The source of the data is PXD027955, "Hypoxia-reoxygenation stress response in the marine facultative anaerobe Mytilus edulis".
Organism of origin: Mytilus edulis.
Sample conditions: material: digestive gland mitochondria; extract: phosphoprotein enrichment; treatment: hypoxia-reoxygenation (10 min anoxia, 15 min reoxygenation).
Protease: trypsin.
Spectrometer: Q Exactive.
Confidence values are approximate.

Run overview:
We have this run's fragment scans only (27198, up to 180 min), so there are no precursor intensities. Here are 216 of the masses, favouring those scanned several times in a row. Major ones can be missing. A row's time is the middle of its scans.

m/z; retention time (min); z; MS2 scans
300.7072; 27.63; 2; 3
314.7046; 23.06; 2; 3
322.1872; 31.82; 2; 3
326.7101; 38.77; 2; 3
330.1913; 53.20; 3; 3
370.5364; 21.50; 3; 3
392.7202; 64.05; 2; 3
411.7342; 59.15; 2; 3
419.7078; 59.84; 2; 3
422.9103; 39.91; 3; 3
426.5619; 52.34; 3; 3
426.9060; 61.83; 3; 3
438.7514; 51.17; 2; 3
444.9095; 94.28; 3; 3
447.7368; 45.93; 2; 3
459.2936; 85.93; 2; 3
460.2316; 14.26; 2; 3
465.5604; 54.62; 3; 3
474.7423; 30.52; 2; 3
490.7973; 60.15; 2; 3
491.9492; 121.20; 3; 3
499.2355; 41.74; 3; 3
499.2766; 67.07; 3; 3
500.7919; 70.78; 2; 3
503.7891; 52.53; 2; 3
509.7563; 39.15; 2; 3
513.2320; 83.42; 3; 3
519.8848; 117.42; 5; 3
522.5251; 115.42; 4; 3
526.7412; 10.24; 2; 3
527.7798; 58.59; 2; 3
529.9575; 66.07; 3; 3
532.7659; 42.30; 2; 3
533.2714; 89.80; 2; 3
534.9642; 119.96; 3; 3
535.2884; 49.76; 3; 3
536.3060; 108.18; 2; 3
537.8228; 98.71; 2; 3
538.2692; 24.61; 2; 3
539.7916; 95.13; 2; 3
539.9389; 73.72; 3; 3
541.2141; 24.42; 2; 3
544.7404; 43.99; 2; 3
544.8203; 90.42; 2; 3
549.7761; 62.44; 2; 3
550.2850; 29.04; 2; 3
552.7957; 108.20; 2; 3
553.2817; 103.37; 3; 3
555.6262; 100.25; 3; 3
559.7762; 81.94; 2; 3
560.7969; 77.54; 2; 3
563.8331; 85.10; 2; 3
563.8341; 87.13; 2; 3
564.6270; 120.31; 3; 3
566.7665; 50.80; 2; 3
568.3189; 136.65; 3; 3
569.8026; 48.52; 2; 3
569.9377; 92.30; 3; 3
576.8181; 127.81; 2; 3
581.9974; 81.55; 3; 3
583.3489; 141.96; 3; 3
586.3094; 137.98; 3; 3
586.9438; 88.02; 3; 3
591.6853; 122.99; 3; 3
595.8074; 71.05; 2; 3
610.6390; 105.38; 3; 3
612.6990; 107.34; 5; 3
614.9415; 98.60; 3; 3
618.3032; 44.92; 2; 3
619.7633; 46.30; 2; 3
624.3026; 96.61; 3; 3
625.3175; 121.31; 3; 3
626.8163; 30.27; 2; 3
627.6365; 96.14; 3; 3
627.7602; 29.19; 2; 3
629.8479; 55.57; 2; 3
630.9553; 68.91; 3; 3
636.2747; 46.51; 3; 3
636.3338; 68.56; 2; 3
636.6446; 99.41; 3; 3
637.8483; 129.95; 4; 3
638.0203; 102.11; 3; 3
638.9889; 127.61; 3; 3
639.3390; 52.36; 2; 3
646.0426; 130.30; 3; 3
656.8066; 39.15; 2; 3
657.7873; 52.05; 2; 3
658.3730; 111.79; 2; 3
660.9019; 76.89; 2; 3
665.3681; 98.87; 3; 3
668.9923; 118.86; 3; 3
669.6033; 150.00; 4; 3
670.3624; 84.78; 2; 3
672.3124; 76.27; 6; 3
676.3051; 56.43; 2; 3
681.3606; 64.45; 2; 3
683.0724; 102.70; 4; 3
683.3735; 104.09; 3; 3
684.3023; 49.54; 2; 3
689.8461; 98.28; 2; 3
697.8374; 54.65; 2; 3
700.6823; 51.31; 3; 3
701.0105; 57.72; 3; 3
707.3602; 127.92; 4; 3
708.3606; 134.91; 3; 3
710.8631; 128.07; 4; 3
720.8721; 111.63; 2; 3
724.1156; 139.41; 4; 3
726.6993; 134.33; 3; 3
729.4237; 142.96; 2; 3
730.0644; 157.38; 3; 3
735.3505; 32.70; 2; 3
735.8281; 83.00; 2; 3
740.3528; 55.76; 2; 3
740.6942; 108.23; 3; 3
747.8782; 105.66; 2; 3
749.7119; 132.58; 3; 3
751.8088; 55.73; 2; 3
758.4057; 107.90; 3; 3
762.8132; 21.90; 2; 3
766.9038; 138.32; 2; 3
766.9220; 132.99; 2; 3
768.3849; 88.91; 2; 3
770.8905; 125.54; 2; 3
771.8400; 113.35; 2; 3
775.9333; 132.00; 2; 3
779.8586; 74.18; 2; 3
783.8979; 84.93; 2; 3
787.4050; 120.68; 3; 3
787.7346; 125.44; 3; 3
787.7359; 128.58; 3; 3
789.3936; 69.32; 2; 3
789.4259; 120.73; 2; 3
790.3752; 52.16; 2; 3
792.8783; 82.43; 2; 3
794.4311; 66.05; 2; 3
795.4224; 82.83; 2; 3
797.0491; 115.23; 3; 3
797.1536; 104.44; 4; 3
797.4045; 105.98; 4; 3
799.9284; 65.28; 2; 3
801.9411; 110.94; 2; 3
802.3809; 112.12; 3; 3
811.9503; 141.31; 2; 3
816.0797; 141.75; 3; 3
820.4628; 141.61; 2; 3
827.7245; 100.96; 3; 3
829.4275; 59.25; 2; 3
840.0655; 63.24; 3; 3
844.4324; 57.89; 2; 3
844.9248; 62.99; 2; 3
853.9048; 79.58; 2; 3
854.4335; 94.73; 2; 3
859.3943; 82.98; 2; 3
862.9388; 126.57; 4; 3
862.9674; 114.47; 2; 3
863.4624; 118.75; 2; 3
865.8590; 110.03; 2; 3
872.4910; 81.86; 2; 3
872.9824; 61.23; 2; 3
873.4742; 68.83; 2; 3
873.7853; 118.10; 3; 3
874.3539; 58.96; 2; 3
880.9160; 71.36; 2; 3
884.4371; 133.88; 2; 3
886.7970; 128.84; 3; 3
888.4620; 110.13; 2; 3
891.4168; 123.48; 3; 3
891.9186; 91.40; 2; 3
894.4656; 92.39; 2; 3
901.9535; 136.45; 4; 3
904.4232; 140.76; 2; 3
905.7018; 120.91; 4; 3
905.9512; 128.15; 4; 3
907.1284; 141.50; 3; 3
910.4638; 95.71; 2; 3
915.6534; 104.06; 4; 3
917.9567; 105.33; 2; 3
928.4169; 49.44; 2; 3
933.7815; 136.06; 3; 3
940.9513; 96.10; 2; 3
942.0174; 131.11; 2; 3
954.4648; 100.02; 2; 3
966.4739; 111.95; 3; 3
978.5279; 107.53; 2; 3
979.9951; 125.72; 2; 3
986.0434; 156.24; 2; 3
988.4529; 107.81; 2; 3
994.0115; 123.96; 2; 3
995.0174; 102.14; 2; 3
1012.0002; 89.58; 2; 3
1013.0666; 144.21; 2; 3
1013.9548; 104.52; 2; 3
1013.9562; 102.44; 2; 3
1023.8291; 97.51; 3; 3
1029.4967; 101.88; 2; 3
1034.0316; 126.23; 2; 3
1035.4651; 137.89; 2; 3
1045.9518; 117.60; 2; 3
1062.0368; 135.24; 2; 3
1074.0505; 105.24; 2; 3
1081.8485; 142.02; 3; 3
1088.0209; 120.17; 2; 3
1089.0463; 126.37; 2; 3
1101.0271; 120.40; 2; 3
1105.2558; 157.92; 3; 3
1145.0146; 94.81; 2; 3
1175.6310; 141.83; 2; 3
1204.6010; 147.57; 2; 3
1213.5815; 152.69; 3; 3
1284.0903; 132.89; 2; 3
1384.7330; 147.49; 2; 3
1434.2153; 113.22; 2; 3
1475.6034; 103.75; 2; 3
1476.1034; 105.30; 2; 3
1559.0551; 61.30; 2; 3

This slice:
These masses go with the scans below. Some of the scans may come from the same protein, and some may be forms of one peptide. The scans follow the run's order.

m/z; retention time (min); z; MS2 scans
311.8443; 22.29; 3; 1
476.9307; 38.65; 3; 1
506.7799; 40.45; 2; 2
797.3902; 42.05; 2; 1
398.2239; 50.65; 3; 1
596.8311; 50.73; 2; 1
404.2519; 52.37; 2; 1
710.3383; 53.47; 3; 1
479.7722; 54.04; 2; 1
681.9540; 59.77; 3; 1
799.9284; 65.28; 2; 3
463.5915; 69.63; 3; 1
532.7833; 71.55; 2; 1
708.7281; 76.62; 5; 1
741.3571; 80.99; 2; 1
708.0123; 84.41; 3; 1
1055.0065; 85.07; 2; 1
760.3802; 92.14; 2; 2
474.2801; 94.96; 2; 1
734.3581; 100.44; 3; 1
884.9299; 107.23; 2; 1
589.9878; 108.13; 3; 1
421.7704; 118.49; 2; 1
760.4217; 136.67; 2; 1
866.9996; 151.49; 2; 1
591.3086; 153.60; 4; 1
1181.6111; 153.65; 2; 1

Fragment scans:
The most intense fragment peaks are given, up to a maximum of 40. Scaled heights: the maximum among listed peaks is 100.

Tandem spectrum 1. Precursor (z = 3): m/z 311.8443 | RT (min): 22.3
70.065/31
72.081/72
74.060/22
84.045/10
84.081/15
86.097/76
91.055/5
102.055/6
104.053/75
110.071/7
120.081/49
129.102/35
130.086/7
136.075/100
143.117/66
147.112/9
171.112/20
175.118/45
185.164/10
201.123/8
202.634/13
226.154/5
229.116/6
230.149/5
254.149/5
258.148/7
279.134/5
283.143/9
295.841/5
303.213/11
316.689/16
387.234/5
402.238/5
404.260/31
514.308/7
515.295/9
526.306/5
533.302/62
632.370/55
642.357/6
Interpretation: MGLVETKR 0.99
Ion assignments: 72.081 (immonium V) | 74.060 (immonium T) | 84.045 (immonium E-18) | 84.081 (immonium K-17) | 86.097 (immonium L/I) | 102.055 (immonium E) | 104.053 (immonium M) | 143.117 (internal-GL-28) | 171.112 (internal-GL) | 175.118 (y1) | 201.123 (internal-VE-28) | 202.634 (y3^2) | 229.116 (internal-VE) | 230.149 (internal-TK) | 258.148 (y4-18^2) | 303.213 (y2) | 316.689 (y5^2) | 387.234 (y3-17) | 404.260 (y3) | 515.295 (y4-18) | 533.302 (y4) | 632.370 (y5)

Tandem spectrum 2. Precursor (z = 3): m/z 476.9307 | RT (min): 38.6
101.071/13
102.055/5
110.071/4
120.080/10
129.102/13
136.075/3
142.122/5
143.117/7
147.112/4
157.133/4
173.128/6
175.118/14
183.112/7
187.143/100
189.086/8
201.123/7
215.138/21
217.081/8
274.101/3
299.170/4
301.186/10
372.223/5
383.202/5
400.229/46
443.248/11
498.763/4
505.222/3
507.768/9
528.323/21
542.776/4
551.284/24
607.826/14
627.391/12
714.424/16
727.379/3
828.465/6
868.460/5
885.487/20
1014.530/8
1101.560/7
Interpretation: TLLSEGNSVKPQR 0.99
Ion assignments: 101.071 (immonium Q) | 102.055 (immonium E) | 173.128 (internal-LS-28) | 175.118 (y1) | 183.112 (internal-LS-18) | 187.143 (a2) | 189.086 (internal-SE-28) | 201.123 (internal-LS) | 215.138 (b2) | 217.081 (internal-SE) | 274.101 (internal-SEG) | 383.202 (y3-17) | 400.229 (y3) | 443.248 (y8^2) | 498.763 (y9-18^2) | 507.768 (y9^2) | 528.323 (y4) | 542.776 (y10-17^2) | 551.284 (y10^2) | 607.826 (y11^2) | 627.391 (y5) | 714.424 (y6) | 828.465 (y7) | 868.460 (y8-17) | 885.487 (y8) | 1014.530 (y9) | 1101.560 (y10)

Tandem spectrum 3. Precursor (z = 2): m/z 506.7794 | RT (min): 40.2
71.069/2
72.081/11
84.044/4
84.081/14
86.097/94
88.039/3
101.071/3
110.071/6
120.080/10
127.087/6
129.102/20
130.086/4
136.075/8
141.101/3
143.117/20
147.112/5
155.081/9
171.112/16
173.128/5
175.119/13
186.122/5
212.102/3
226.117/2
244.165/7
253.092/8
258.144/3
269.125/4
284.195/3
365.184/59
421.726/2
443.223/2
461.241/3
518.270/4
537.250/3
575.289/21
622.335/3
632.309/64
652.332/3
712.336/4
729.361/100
Interpretation: GIIPGGGGTQR 0.99
Ion assignments: 84.044 (immonium Q-17) | 86.097 (immonium L/I) | 101.071 (immonium Q) | 127.087 (internal-PG-28) | 143.117 (a2) | 155.081 (internal-PG) | 171.112 (b2) | 175.119 (y1) | 212.102 (internal-PGG) | 269.125 (internal-PGGG) | 284.195 (b3) | 365.184 (y8^2) | 421.726 (y9^2) | 461.241 (y4) | 518.270 (y5) | 575.289 (y6) | 632.309 (y7) | 712.336 (y8-17) | 729.361 (y8)

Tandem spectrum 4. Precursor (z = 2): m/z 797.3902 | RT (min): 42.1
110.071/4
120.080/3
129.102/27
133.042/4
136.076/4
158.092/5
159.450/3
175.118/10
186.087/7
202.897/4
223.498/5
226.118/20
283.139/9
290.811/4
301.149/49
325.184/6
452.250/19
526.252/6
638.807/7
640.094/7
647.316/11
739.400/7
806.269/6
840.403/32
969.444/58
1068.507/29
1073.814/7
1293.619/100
Interpretation: KGDPQVEYQC[+57.0215]TIR 0.90
Ion assignments: 133.042 (immonium C(cam)) | 136.076 (immonium Y) | 158.092 (y1-17) | 175.118 (y1) | 226.118 (internal-PQ) | 283.139 (b3-18) | 301.149 (b3) | 325.184 (internal-PQV) | 526.252 (b5) | 638.807 (y10-17^2) | 647.316 (y10^2) | 840.403 (y6) | 969.444 (y7) | 1068.507 (y8) | 1293.619 (y10)

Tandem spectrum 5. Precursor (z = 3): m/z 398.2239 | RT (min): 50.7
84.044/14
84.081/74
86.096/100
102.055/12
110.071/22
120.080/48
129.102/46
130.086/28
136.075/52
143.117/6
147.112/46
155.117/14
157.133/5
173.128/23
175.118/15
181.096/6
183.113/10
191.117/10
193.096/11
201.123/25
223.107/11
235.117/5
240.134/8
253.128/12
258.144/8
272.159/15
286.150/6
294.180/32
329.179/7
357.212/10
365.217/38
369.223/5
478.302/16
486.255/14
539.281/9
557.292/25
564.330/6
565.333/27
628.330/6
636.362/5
Interpretation: KEVEAASLAFK 0.99
Ion assignments: 84.044 (immonium E-18) | 84.081 (immonium K-17) | 86.096 (immonium L/I) | 102.055 (immonium E) | 120.080 (immonium F) | 129.102 (y1-18) | 130.086 (y1-17) | 147.112 (y1) | 173.128 (internal-SL-28) | 183.113 (y3^2) | 201.123 (internal-SL) | 235.117 (b4-17^2) | 240.134 (b2-18) | 258.144 (b2) | 272.159 (internal-ASL) | 294.180 (y2) | 357.212 (b3) | 365.217 (y3) | 478.302 (y4) | 486.255 (b4) | 539.281 (b5-18) | 557.292 (b5) | 565.333 (y5) | 628.330 (b6)

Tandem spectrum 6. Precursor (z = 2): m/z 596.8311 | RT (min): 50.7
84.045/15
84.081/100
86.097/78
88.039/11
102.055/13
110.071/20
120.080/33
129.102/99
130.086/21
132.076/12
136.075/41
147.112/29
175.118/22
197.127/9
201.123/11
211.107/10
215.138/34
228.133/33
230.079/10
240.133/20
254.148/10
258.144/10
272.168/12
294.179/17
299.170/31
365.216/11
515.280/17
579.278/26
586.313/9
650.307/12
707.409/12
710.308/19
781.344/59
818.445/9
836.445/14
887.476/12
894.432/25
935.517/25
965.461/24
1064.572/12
The same neutral mass as scan 5, in a different charge state and at about the same time. Shared peaks include that scan's b2, y1, y2 and y3.
Interpretation: KEVEAASLAFK 0.99
Ion assignments: 84.045 (immonium E-18) | 84.081 (immonium K-17) | 86.097 (immonium L/I) | 102.055 (immonium E) | 120.080 (immonium F) | 129.102 (y1-18) | 130.086 (y1-17) | 147.112 (y1) | 240.133 (b2-18) | 258.144 (b2) | 294.179 (y2) | 365.216 (y3) | 707.409 (y7) | 818.445 (y8-18) | 836.445 (y8) | 935.517 (y9) | 1064.572 (y10)

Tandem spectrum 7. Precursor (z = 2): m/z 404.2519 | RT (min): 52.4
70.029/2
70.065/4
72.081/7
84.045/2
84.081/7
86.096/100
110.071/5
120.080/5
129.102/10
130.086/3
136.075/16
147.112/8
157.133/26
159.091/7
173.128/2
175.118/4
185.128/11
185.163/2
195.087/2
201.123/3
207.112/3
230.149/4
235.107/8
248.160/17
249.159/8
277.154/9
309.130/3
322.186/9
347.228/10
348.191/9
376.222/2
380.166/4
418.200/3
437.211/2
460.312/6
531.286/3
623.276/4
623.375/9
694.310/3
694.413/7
Interpretation: LAYLVTK 0.99
Ion assignments: 72.081 (immonium V) | 84.081 (immonium K-17) | 86.096 (immonium L/I) | 129.102 (y1-18) | 130.086 (y1-17) | 136.075 (immonium Y) | 147.112 (y1) | 157.133 (a2) | 173.128 (internal-VT-28) | 185.128 (b2) | 201.123 (internal-VT) | 207.112 (internal-AY-28) | 230.149 (y2-18) | 235.107 (internal-AY) | 248.160 (y2) | 249.159 (internal-YL-28) | 277.154 (internal-YL) | 347.228 (y3) | 348.191 (b3) | 376.222 (internal-YLV) | 460.312 (y4) | 623.375 (y5) | 694.413 (y6)

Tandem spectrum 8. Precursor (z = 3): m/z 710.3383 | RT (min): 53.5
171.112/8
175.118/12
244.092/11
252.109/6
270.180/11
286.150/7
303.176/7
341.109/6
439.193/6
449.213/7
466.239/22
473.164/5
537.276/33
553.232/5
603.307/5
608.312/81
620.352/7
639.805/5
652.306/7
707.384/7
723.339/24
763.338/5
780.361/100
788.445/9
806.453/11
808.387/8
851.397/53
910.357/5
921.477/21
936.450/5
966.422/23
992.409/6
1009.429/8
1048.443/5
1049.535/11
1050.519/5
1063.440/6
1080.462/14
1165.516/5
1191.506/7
Interpretation: LGVVNHSVDQNDAGDAAYQR 0.99
Ion assignments: 171.112 (b2) | 175.118 (y1) | 244.092 (internal-DQ) | 252.109 (internal-NH) | 270.180 (b3) | 286.150 (y2-17) | 303.176 (y2) | 439.193 (internal-HSVD) | 449.213 (y3-17) | 466.239 (y3) | 473.164 (internal-DQND) | 537.276 (y4) | 608.312 (y5) | 620.352 (b6) | 639.805 (b12^2) | 707.384 (b7) | 723.339 (y6) | 763.338 (y7-17) | 780.361 (y7) | 788.445 (b8-18) | 806.453 (b8) | 851.397 (y8) | 921.477 (b9) | 966.422 (y9) | 1049.535 (b10) | 1063.440 (y10-17) | 1080.462 (y10) | 1191.506 (y11-17)

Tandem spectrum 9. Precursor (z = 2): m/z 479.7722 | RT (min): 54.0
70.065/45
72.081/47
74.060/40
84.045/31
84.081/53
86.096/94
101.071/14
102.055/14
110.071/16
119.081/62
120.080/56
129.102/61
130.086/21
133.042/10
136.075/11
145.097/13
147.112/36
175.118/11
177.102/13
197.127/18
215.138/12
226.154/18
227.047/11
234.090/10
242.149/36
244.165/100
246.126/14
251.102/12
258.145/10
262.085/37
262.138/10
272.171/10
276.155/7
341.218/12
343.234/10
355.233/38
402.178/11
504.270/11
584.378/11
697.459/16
Interpretation: TC[+57.0215]IQLVPK 0.99
Ion assignments: 70.065 (immonium P) | 72.081 (immonium V) | 74.060 (a1) | 84.045 (immonium Q-17) | 84.081 (immonium K-17) | 86.096 (immonium L/I) | 101.071 (immonium Q) | 129.102 (y1-18) | 130.086 (y1-17) | 133.042 (immonium C(cam)) | 147.112 (y1) | 197.127 (internal-VP) | 226.154 (y2-18) | 234.090 (a2) | 242.149 (internal-IQ) | 244.165 (y2) | 262.085 (b2) | 341.218 (internal-QLV) | 343.234 (y3) | 355.233 (internal-IQL) | 402.178 (internal-C[+57.0215]IQ) | 584.378 (y5) | 697.459 (y6)

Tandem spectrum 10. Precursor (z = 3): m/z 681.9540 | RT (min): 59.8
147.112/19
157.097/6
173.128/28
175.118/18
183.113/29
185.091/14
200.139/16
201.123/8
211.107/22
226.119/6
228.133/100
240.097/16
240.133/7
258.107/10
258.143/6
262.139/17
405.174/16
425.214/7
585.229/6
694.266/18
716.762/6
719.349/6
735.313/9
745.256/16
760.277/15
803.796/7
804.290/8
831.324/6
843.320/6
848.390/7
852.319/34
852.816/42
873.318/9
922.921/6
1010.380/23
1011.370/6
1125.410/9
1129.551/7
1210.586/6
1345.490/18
Interpretation: LNIPSSSGYDHQC[+57.0215]C[+57.0215]YDK 0.99
Ion assignments: 147.112 (y1) | 157.097 (internal-PS-28) | 185.091 (internal-PS) | 200.139 (a2) | 211.107 (b2-17) | 228.133 (b2) | 262.139 (y2) | 585.229 (y4) | 716.762 (y11^2) | 745.256 (y5) | 760.277 (y12^2) | 803.796 (y13^2) | 843.320 (y14-18^2) | 852.319 (y14^2) | 852.816 (y14^2 iso1) | 873.318 (y6) | 1010.380 (y7) | 1125.410 (y8) | 1345.490 (y10)

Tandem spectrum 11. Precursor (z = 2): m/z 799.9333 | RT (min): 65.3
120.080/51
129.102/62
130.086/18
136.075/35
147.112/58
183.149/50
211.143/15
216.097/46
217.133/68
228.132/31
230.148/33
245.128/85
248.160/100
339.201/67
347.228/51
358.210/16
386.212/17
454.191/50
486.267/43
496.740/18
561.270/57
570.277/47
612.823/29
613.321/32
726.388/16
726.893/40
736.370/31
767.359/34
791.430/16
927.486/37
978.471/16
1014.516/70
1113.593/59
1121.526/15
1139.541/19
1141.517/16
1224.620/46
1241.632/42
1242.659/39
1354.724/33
Interpretation: FPIQVSHNESLVTK 0.99
Ion assignments: 120.080 (immonium F) | 129.102 (y1-18) | 130.086 (y1-17) | 147.112 (y1) | 183.149 (internal-PI-28) | 211.143 (internal-PI) | 217.133 (a2) | 228.132 (internal-QV) | 230.148 (y2-18) | 245.128 (b2) | 248.160 (y2) | 339.201 (internal-PIQ) | 347.228 (y3) | 358.210 (b3) | 486.267 (b4) | 561.270 (b10-18^2) | 570.277 (b10^2) | 726.388 (y13^2) | 927.486 (y8) | 1014.516 (y9) | 1113.593 (y10) | 1121.526 (b10-18) | 1139.541 (b10) | 1224.620 (y11-17) | 1241.632 (y11) | 1354.724 (y12)

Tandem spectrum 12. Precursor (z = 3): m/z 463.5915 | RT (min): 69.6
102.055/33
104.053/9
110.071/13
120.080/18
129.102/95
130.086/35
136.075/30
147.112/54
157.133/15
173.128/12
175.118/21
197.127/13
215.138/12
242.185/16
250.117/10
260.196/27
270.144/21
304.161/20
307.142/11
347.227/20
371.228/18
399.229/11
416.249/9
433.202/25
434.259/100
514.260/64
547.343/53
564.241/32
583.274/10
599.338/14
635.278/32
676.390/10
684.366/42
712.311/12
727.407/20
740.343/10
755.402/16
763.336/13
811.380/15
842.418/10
Interpretation: LKELDNELSSIK 0.99
Ion assignments: 102.055 (immonium E) | 129.102 (y1-18) | 130.086 (y1-17) | 147.112 (y1) | 242.185 (b2) | 260.196 (y2) | 347.227 (y3) | 371.228 (b3) | 416.249 (y4-18) | 434.259 (y4) | 547.343 (y5) | 599.338 (b5) | 676.390 (y6) | 842.418 (b7)

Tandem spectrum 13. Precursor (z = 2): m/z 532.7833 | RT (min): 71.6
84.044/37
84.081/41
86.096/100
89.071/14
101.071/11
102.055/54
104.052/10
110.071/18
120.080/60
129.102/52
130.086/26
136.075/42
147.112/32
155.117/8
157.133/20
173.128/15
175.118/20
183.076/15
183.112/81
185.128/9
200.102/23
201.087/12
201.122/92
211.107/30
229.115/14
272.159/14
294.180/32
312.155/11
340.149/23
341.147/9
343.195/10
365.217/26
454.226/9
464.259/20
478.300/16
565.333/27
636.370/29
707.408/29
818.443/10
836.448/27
Compared with scan 6, this peptide measures about 128.10 Da lighter. Shared peaks include scan 6's y1, y2, y3, y7 and y8.
Interpretation: EVEAASLAFK 0.99
Ion assignments: 84.044 (immonium E-18) | 84.081 (immonium K-17) | 86.096 (immonium L/I) | 102.055 (a1) | 120.080 (immonium F) | 129.102 (y1-18) | 130.086 (y1-17) | 147.112 (y1) | 157.133 (internal-LA-28) | 183.076 (internal-EA-18) | 185.128 (internal-LA) | 201.087 (internal-EA) | 201.122 (a2) | 211.107 (b2-18) | 229.115 (b2) | 272.159 (internal-ASL) | 294.180 (y2) | 340.149 (b3-18) | 343.195 (internal-AASL) | 365.217 (y3) | 478.300 (y4) | 565.333 (y5) | 636.370 (y6) | 707.408 (y7) | 818.443 (y8-18) | 836.448 (y8)

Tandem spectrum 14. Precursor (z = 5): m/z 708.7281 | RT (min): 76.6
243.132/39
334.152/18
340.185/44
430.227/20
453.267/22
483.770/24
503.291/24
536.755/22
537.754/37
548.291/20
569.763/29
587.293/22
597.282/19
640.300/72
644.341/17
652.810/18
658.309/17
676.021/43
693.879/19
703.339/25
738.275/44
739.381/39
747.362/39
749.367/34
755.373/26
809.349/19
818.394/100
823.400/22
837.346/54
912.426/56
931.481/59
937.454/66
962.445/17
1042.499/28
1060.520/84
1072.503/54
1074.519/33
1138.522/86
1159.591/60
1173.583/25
Interpretation: IEGEPELILDKPSEEKDEDSM[+15.9949]PEYDEETKK via the M+1 peak 0.60
Ion assignments: 243.132 (b2) | 569.763 (y9^2) | 749.367 (y6) | 912.426 (y7) | 1138.522 (y9)

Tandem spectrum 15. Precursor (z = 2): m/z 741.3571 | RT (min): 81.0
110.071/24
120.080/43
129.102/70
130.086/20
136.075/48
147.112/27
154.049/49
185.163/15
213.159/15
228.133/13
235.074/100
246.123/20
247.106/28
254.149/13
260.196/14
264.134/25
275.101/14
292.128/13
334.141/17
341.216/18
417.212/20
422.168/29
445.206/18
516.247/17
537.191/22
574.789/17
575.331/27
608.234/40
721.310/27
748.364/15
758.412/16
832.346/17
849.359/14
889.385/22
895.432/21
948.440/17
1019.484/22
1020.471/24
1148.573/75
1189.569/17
Interpretation: QYGLAVQIADC[+57.0215]DK via the M+1 peak 0.90
Ion assignments: 129.102 (y1-18) | 130.086 (y1-17) | 136.075 (immonium Y) | 147.112 (y1) | 264.134 (a2) | 275.101 (b2-17) | 292.128 (b2) | 341.216 (internal-VQI) | 422.168 (y3) | 445.206 (b4-17) | 516.247 (b5-17) | 537.191 (y4) | 608.234 (y5) | 721.310 (y6) | 832.346 (y7-17) | 849.359 (y7) | 948.440 (y8) | 1019.484 (y9) | 1189.569 (y11)

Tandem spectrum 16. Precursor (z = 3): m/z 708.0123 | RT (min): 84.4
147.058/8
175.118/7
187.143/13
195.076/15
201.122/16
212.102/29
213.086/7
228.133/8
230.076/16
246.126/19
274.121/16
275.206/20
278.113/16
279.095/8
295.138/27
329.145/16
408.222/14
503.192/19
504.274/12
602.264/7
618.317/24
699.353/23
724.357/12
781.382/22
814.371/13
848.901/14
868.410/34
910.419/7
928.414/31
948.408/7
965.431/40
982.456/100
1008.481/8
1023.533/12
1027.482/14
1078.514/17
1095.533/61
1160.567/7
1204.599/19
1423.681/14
Interpretation: NPTIC[+71.0371]VNDVINSYNNDKK 0.70
Ion assignments: 195.076 (b2-17) | 212.102 (b2) | 228.133 (internal-IN) | 230.076 (internal-ND) | 246.126 (internal-C[+71.0371]V-28) | 274.121 (internal-C[+71.0371]V) | 275.206 (y2) | 278.113 (internal-YN) | 295.138 (b3-18) | 329.145 (internal-VND) | 408.222 (b4-18) | 503.192 (internal-C[+71.0371]VND) | 504.274 (y4) | 618.317 (y5) | 699.353 (b6) | 781.382 (y6) | 848.901 (y14^2) | 868.410 (y7) | 928.414 (b8) | 965.431 (y8-17) | 982.456 (y8) | 1027.482 (b9) | 1078.514 (y9-17) | 1095.533 (y9) | 1423.681 (y12)

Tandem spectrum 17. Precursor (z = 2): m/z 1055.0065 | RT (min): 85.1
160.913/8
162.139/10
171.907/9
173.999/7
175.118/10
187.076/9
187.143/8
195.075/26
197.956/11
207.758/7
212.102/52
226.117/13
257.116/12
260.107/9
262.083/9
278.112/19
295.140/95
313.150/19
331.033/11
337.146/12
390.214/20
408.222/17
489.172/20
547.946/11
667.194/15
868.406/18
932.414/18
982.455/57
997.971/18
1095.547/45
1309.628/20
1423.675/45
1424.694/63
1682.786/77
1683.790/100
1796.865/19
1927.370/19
Interpretation: NPTIC[+57.0215]VNDVINSYNNDKK via the M+1 peak 0.90
Ion assignments: 195.075 (b2-17) | 212.102 (b2) | 260.107 (internal-C[+57.0215]V) | 278.112 (internal-YN) | 295.140 (b3-18) | 313.150 (b3) | 408.222 (b4-18) | 489.172 (internal-C[+57.0215]VND) | 868.406 (y7) | 982.455 (y8) | 1095.547 (y9) | 1309.628 (y11) | 1423.675 (y12) | 1682.786 (y14) | 1683.790 (y14 iso1)

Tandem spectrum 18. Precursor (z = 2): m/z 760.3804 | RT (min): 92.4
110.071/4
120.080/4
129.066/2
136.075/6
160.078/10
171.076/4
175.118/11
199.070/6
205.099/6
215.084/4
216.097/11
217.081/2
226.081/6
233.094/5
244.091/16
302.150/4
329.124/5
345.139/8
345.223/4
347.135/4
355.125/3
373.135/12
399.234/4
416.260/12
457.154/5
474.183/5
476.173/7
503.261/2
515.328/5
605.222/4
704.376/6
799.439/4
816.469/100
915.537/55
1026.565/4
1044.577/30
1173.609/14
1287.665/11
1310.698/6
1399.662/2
Interpretation: MTNEEVGPFVAGLR 0.99
Ion assignments: 120.080 (immonium F) | 129.066 (internal-AG) | 175.118 (y1) | 205.099 (a2) | 215.084 (b2-18) | 216.097 (internal-TN) | 226.081 (internal-NE-18) | 233.094 (b2) | 244.091 (internal-NE) | 302.150 (internal-GPF) | 329.124 (b3-18) | 345.139 (internal-TNE) | 345.223 (y3) | 347.135 (b3) | 355.125 (internal-NEE-18) | 373.135 (internal-NEE) | 399.234 (y4-17) | 416.260 (y4) | 474.183 (internal-TNEE) | 476.173 (b4) | 515.328 (y5) | 605.222 (b5) | 799.439 (y8-17) | 816.469 (y8) | 915.537 (y9) | 1026.565 (y10-18) | 1044.577 (y10) | 1173.609 (y11) | 1287.665 (y12)

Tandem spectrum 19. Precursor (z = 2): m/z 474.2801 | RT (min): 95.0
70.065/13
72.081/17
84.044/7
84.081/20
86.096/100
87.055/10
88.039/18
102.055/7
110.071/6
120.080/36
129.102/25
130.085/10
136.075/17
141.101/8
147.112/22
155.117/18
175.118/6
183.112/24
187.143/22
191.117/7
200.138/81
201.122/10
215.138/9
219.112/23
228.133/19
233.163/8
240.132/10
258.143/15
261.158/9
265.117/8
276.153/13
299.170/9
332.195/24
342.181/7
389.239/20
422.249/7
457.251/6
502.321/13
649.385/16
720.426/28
Interpretation: NLAFLLEK 0.99
Ion assignments: 84.044 (immonium E-18) | 84.081 (immonium K-17) | 86.096 (immonium L/I) | 87.055 (a1) | 102.055 (immonium E) | 120.080 (immonium F) | 129.102 (y1-18) | 130.085 (y1-17) | 147.112 (y1) | 191.117 (internal-AF-28) | 200.138 (a2) | 219.112 (internal-AF) | 228.133 (b2) | 233.163 (internal-FL-28) | 258.143 (y2-18) | 261.158 (internal-FL) | 276.153 (y2) | 299.170 (b3) | 332.195 (internal-LAF) | 389.239 (y3) | 502.321 (y4) | 649.385 (y5) | 720.426 (y6)

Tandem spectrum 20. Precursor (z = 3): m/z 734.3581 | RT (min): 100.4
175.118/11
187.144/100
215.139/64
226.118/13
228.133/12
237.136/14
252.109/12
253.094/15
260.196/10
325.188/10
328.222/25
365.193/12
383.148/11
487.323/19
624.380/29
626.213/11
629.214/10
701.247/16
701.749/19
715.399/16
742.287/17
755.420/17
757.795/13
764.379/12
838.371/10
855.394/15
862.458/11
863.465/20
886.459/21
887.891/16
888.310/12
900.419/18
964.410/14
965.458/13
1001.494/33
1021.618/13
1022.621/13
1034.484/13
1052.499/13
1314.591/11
Interpretation: TIIVHDDGNSFDMMHNLIK via the M+1 peak 0.99
Ion assignments: 187.144 (y3^2) | 215.139 (b2) | 228.133 (internal-NL) | 252.109 (internal-HN) | 253.094 (internal-HD) | 260.196 (y2) | 328.222 (b3) | 365.193 (internal-HNL) | 383.148 (internal-MHN) | 487.323 (y4) | 624.380 (y5) | 755.420 (y6) | 886.459 (y7) | 965.458 (b9) | 1001.494 (y8) | 1034.484 (b10-18) | 1052.499 (b10) | 1314.591 (b12)

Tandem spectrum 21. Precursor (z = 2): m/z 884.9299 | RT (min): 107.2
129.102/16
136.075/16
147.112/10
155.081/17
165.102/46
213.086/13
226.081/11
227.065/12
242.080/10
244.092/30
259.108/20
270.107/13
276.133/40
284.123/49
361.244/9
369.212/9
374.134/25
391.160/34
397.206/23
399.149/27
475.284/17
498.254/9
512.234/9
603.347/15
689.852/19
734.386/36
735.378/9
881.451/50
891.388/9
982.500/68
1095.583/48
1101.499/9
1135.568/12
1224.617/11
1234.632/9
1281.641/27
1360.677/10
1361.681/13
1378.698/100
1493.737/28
Interpretation: DQMIEGIKYRGTDDK 0.90
Ion assignments: 129.102 (y1-18) | 136.075 (immonium Y) | 147.112 (y1) | 226.081 (b2-18) | 227.065 (b2-17) | 244.092 (b2) | 982.500 (y8) | 1095.583 (y9) | 1135.568 (y10-17) | 1234.632 (b10) | 1281.641 (y11)

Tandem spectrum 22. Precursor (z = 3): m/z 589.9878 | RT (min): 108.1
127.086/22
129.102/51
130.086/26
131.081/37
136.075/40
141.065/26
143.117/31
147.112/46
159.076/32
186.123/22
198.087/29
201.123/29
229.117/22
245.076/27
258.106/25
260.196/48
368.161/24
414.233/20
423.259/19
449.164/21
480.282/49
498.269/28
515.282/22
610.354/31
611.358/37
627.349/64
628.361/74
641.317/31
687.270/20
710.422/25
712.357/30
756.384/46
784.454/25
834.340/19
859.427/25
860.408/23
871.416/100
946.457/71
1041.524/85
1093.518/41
Interpretation: GKEVTIVGLDEFGYLK 0.99
Ion assignments: 129.102 (y1-18) | 130.086 (y1-17) | 136.075 (immonium Y) | 147.112 (y1) | 186.123 (b2) | 201.123 (internal-VT) | 229.117 (internal-EV) | 245.076 (internal-DE) | 260.196 (y2) | 368.161 (internal-FGY) | 414.233 (b4) | 423.259 (y3) | 449.164 (internal-DEFG) | 480.282 (y4) | 498.269 (b10-17^2) | 515.282 (b5) | 610.354 (b6-18) | 627.349 (y5) | 628.361 (b6) | 756.384 (y6) | 784.454 (b8) | 871.416 (y7) | 1041.524 (y9)

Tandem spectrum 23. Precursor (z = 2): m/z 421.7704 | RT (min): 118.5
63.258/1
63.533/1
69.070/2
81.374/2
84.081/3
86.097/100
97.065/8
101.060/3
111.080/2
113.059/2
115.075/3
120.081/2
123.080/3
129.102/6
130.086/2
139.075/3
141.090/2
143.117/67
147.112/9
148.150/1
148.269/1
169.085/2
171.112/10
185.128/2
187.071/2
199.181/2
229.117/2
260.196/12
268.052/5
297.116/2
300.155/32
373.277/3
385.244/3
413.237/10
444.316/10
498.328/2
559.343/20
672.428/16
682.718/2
Interpretation: GLIDALLK 0.99
Ion assignments: 84.081 (immonium K-17) | 86.097 (immonium L/I) | 129.102 (y1-18) | 130.086 (y1-17) | 143.117 (a2) | 147.112 (y1) | 171.112 (b2) | 185.128 (internal-AL) | 187.071 (internal-DA) | 229.117 (internal-ID) | 260.196 (y2) | 300.155 (internal-IDA) | 373.277 (y3) | 413.237 (internal-LIDA) | 444.316 (y4) | 559.343 (y5) | 672.428 (y6)

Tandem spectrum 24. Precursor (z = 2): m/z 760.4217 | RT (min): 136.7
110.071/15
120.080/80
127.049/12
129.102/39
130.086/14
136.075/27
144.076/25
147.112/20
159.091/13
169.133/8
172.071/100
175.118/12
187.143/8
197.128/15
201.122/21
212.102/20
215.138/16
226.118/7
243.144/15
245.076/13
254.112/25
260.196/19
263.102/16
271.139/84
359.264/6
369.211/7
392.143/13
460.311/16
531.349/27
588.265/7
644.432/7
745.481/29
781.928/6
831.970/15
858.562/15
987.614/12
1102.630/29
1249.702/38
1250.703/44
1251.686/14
Interpretation: NGVFDEITIATVLK 0.99
Ion assignments: 120.080 (immonium F) | 129.102 (y1-18) | 130.086 (y1-17) | 144.076 (a2) | 147.112 (y1) | 172.071 (b2) | 187.143 (internal-IT-28) | 197.128 (internal-IT-18) | 201.122 (internal-TV) | 215.138 (internal-IT) | 243.144 (a3) | 245.076 (internal-DE) | 254.112 (b3-17) | 260.196 (y2) | 263.102 (internal-FD) | 271.139 (b3) | 359.264 (y3) | 392.143 (internal-FDE) | 460.311 (y4) | 531.349 (y5) | 644.432 (y6) | 745.481 (y7) | 858.562 (y8) | 987.614 (y9) | 1102.630 (y10) | 1249.702 (y11) | 1250.703 (y11 iso1)

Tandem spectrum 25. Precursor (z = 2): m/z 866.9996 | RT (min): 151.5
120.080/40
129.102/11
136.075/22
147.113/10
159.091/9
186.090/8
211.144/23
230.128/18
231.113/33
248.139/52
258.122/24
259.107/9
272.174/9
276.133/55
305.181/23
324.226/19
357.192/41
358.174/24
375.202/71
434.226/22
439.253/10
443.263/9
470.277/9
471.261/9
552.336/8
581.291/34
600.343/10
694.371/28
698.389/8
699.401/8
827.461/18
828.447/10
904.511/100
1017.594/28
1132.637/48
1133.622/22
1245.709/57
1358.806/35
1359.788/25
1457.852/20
Interpretation: QFVILDLPLLFETGK 0.99
Ion assignments: 120.080 (immonium F) | 129.102 (y1-18) | 147.113 (y1) | 211.144 (internal-LP) | 248.139 (a2) | 258.122 (b2-18) | 259.107 (b2-17) | 276.133 (b2) | 305.181 (y3) | 324.226 (internal-LPL) | 357.192 (b3-18) | 358.174 (b3-17) | 375.202 (b3) | 434.226 (y4) | 439.253 (internal-LDLP) | 470.277 (b4-18) | 471.261 (b4-17) | 581.291 (y5) | 600.343 (internal-PLLFE) | 694.371 (y6) | 698.389 (b6-18) | 904.511 (y8) | 1017.594 (y9) | 1132.637 (y10) | 1245.709 (y11) | 1358.806 (y12) | 1457.852 (y13)

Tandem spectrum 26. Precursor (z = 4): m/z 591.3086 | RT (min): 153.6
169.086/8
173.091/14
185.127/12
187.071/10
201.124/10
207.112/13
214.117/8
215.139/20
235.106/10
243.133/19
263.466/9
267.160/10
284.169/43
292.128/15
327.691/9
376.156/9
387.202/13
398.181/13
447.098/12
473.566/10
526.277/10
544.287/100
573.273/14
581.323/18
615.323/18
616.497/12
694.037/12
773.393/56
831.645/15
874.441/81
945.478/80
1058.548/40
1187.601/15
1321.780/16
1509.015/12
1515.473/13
Interpretation: ADIWSFGITAIELATGTAPYHK 0.90
Ion assignments: 173.091 (internal-TA) | 185.127 (internal-AI) | 187.071 (b2) | 207.112 (internal-SF-28) | 215.139 (internal-IT) | 235.106 (internal-SF) | 243.133 (internal-IE) | 284.169 (y2) | 292.128 (internal-SFG) | 387.202 (y7^2) | 398.181 (internal-PYH) | 526.277 (y4-18) | 544.287 (y4) | 573.273 (b5) | 615.323 (y5) | 773.393 (y7) | 874.441 (y8) | 945.478 (y9) | 1187.601 (y11)

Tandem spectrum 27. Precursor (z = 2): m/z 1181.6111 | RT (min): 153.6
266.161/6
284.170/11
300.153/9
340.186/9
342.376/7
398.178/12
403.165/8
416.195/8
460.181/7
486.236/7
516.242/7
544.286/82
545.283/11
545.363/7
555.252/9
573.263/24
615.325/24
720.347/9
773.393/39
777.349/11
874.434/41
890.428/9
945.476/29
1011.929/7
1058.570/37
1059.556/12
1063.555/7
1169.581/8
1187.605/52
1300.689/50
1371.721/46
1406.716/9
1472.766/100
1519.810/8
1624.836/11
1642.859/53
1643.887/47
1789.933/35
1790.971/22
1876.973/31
Same neutral mass as scan 26, in a different charge state and at about the same time. Shared peaks include scan 26's b5, y2, y4, y5, y7, y8, y9 and y11.
Interpretation: ADIWSFGITAIELATGTAPYHK 0.99
Ion assignments: 266.161 (y2-18) | 284.170 (y2) | 300.153 (b3) | 398.178 (internal-PYH) | 486.236 (b4) | 544.286 (y4) | 555.252 (b5-18) | 573.263 (b5) | 615.325 (y5) | 720.347 (b6) | 773.393 (y7) | 777.349 (b7) | 874.434 (y8) | 890.428 (b8) | 945.476 (y9) | 1058.570 (y10) | 1169.581 (y11-18) | 1187.605 (y11) | 1300.689 (y12) | 1371.721 (y13) | 1472.766 (y14) | 1642.859 (y16) | 1789.933 (y17) | 1876.973 (y18)

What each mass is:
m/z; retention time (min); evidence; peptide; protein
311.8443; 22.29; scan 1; MGLVETKR; AUH (A0A8S3QPT5)
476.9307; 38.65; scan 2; TLLSEGNSVKPQR; non-specific serine/threonine protein kinase (A0A8S3V6C4)
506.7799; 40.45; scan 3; GIIPGGGGTQR; AUH (A0A8S3QPT5)
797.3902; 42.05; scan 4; KGDPQVEYQC[+57.0215]TIR; FERM domain-containing protein (A0A8S3VI75)
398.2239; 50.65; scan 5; KEVEAASLAFK; Glucosidase 2 subunit beta (A0A8S3SXE6)
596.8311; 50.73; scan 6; KEVEAASLAFK; Glucosidase 2 subunit beta (A0A8S3SXE6)
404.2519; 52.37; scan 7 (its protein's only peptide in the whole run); LAYLVTK; TROVE2 (A0A8S3SX78) (rests on one peptide)
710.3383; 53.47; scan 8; LGVVNHSVDQNDAGDAAYQR; AUH (A0A8S3QPT5)
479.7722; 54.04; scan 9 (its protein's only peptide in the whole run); TC[+57.0215]IQLVPK; Metalloendopeptidase (A0A8S3U9W0) (rests on one peptide)
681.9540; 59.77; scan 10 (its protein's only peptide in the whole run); LNIPSSSGYDHQC[+57.0215]C[+57.0215]YDK; Sushi, nidogen and EGF-like domain-containing protein 1,Alpha-tectorin (A0A8S3PVB4) (rests on one peptide)
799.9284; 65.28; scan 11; FPIQVSHNESLVTK; RP-L10Ae (A0A8S3R1D1)
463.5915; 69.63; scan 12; LKELDNELSSIK; Glucosidase 2 subunit beta (A0A8S3SXE6)
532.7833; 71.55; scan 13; EVEAASLAFK; Glucosidase 2 subunit beta (A0A8S3SXE6)
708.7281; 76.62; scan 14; IEGEPELILDKPSEEKDEDSM[+15.9949]PEYDEETKK via the M+1 peak (uncertain); Glucosidase 2 subunit beta (A0A8S3SXE6), if the peptide is right
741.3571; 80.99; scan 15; QYGLAVQIADC[+57.0215]DK via the M+1 peak; Uncharacterized protein (A0A8S3TN38)
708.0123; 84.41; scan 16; NPTIC[+71.0371]VNDVINSYNNDKK (uncertain); HLCS (A0A8S3V5B8), if the peptide is right
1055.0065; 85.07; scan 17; NPTIC[+57.0215]VNDVINSYNNDKK via the M+1 peak; HLCS (A0A8S3V5B8)
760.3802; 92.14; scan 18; MTNEEVGPFVAGLR; AUH (A0A8S3QPT5)
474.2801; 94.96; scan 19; NLAFLLEK; Exocyst complex component 8 (A0A8S3VSA2)
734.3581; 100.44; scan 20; TIIVHDDGNSFDMMHNLIK via the M+1 peak; HLCS (A0A8S3V5B8)
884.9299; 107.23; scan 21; DQMIEGIKYRGTDDK; a variant or close relative of Exocyst complex component 8 (A0A8S3VSA2)
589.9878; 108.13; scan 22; GKEVTIVGLDEFGYLK; HLCS (A0A8S3V5B8)
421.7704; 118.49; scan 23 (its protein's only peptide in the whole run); GLIDALLK; SLC25A17 (A0A8S3V272) (rests on one peptide)
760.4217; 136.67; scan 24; NGVFDEITIATVLK; non-specific serine/threonine protein kinase (A0A8S3V6C4)
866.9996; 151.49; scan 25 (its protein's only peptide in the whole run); QFVILDLPLLFETGK; Dephospho-CoA kinase domain-containing protein (A0A8S3SB31) (rests on one peptide)
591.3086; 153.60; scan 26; ADIWSFGITAIELATGTAPYHK; non-specific serine/threonine protein kinase (A0A8S3V6C4)
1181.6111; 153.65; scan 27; ADIWSFGITAIELATGTAPYHK; non-specific serine/threonine protein kinase (A0A8S3V6C4)

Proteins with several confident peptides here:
- Scans 1, 3, 8 and 18: 4 peptides of AUH (MEDL_12430, A0A8S3QPT5). These scans cover residues 189-202, 245-263 and 291-310 of its 362 residues.
- Scans 2, 24, 26 and 27: 3 peptides of non-specific serine/threonine protein kinase (MEDL_63647, A0A8S3V6C4). These scans cover residues 76-89, 169-190 and 264-276 of its 421 residues.
- Scans 5, 6, 12 and 13: 3 peptides of Glucosidase 2 subunit beta (MEDL_37522, A0A8S3SXE6). These scans cover residues 192-202 and 391-402 of its 533 residues. Scan 14 may belong here too.
- Scans 17, 20 and 22: 3 peptides of HLCS (MEDL_61780, A0A8S3V5B8). These scans cover residues 70-87, 143-158 and 166-184 of its 186 residues. Scan 16 may belong here too.
- Scans 19 and 21: 2 peptides of Exocyst complex component 8 (MEDL_68704, A0A8S3VSA2) or of its close relatives.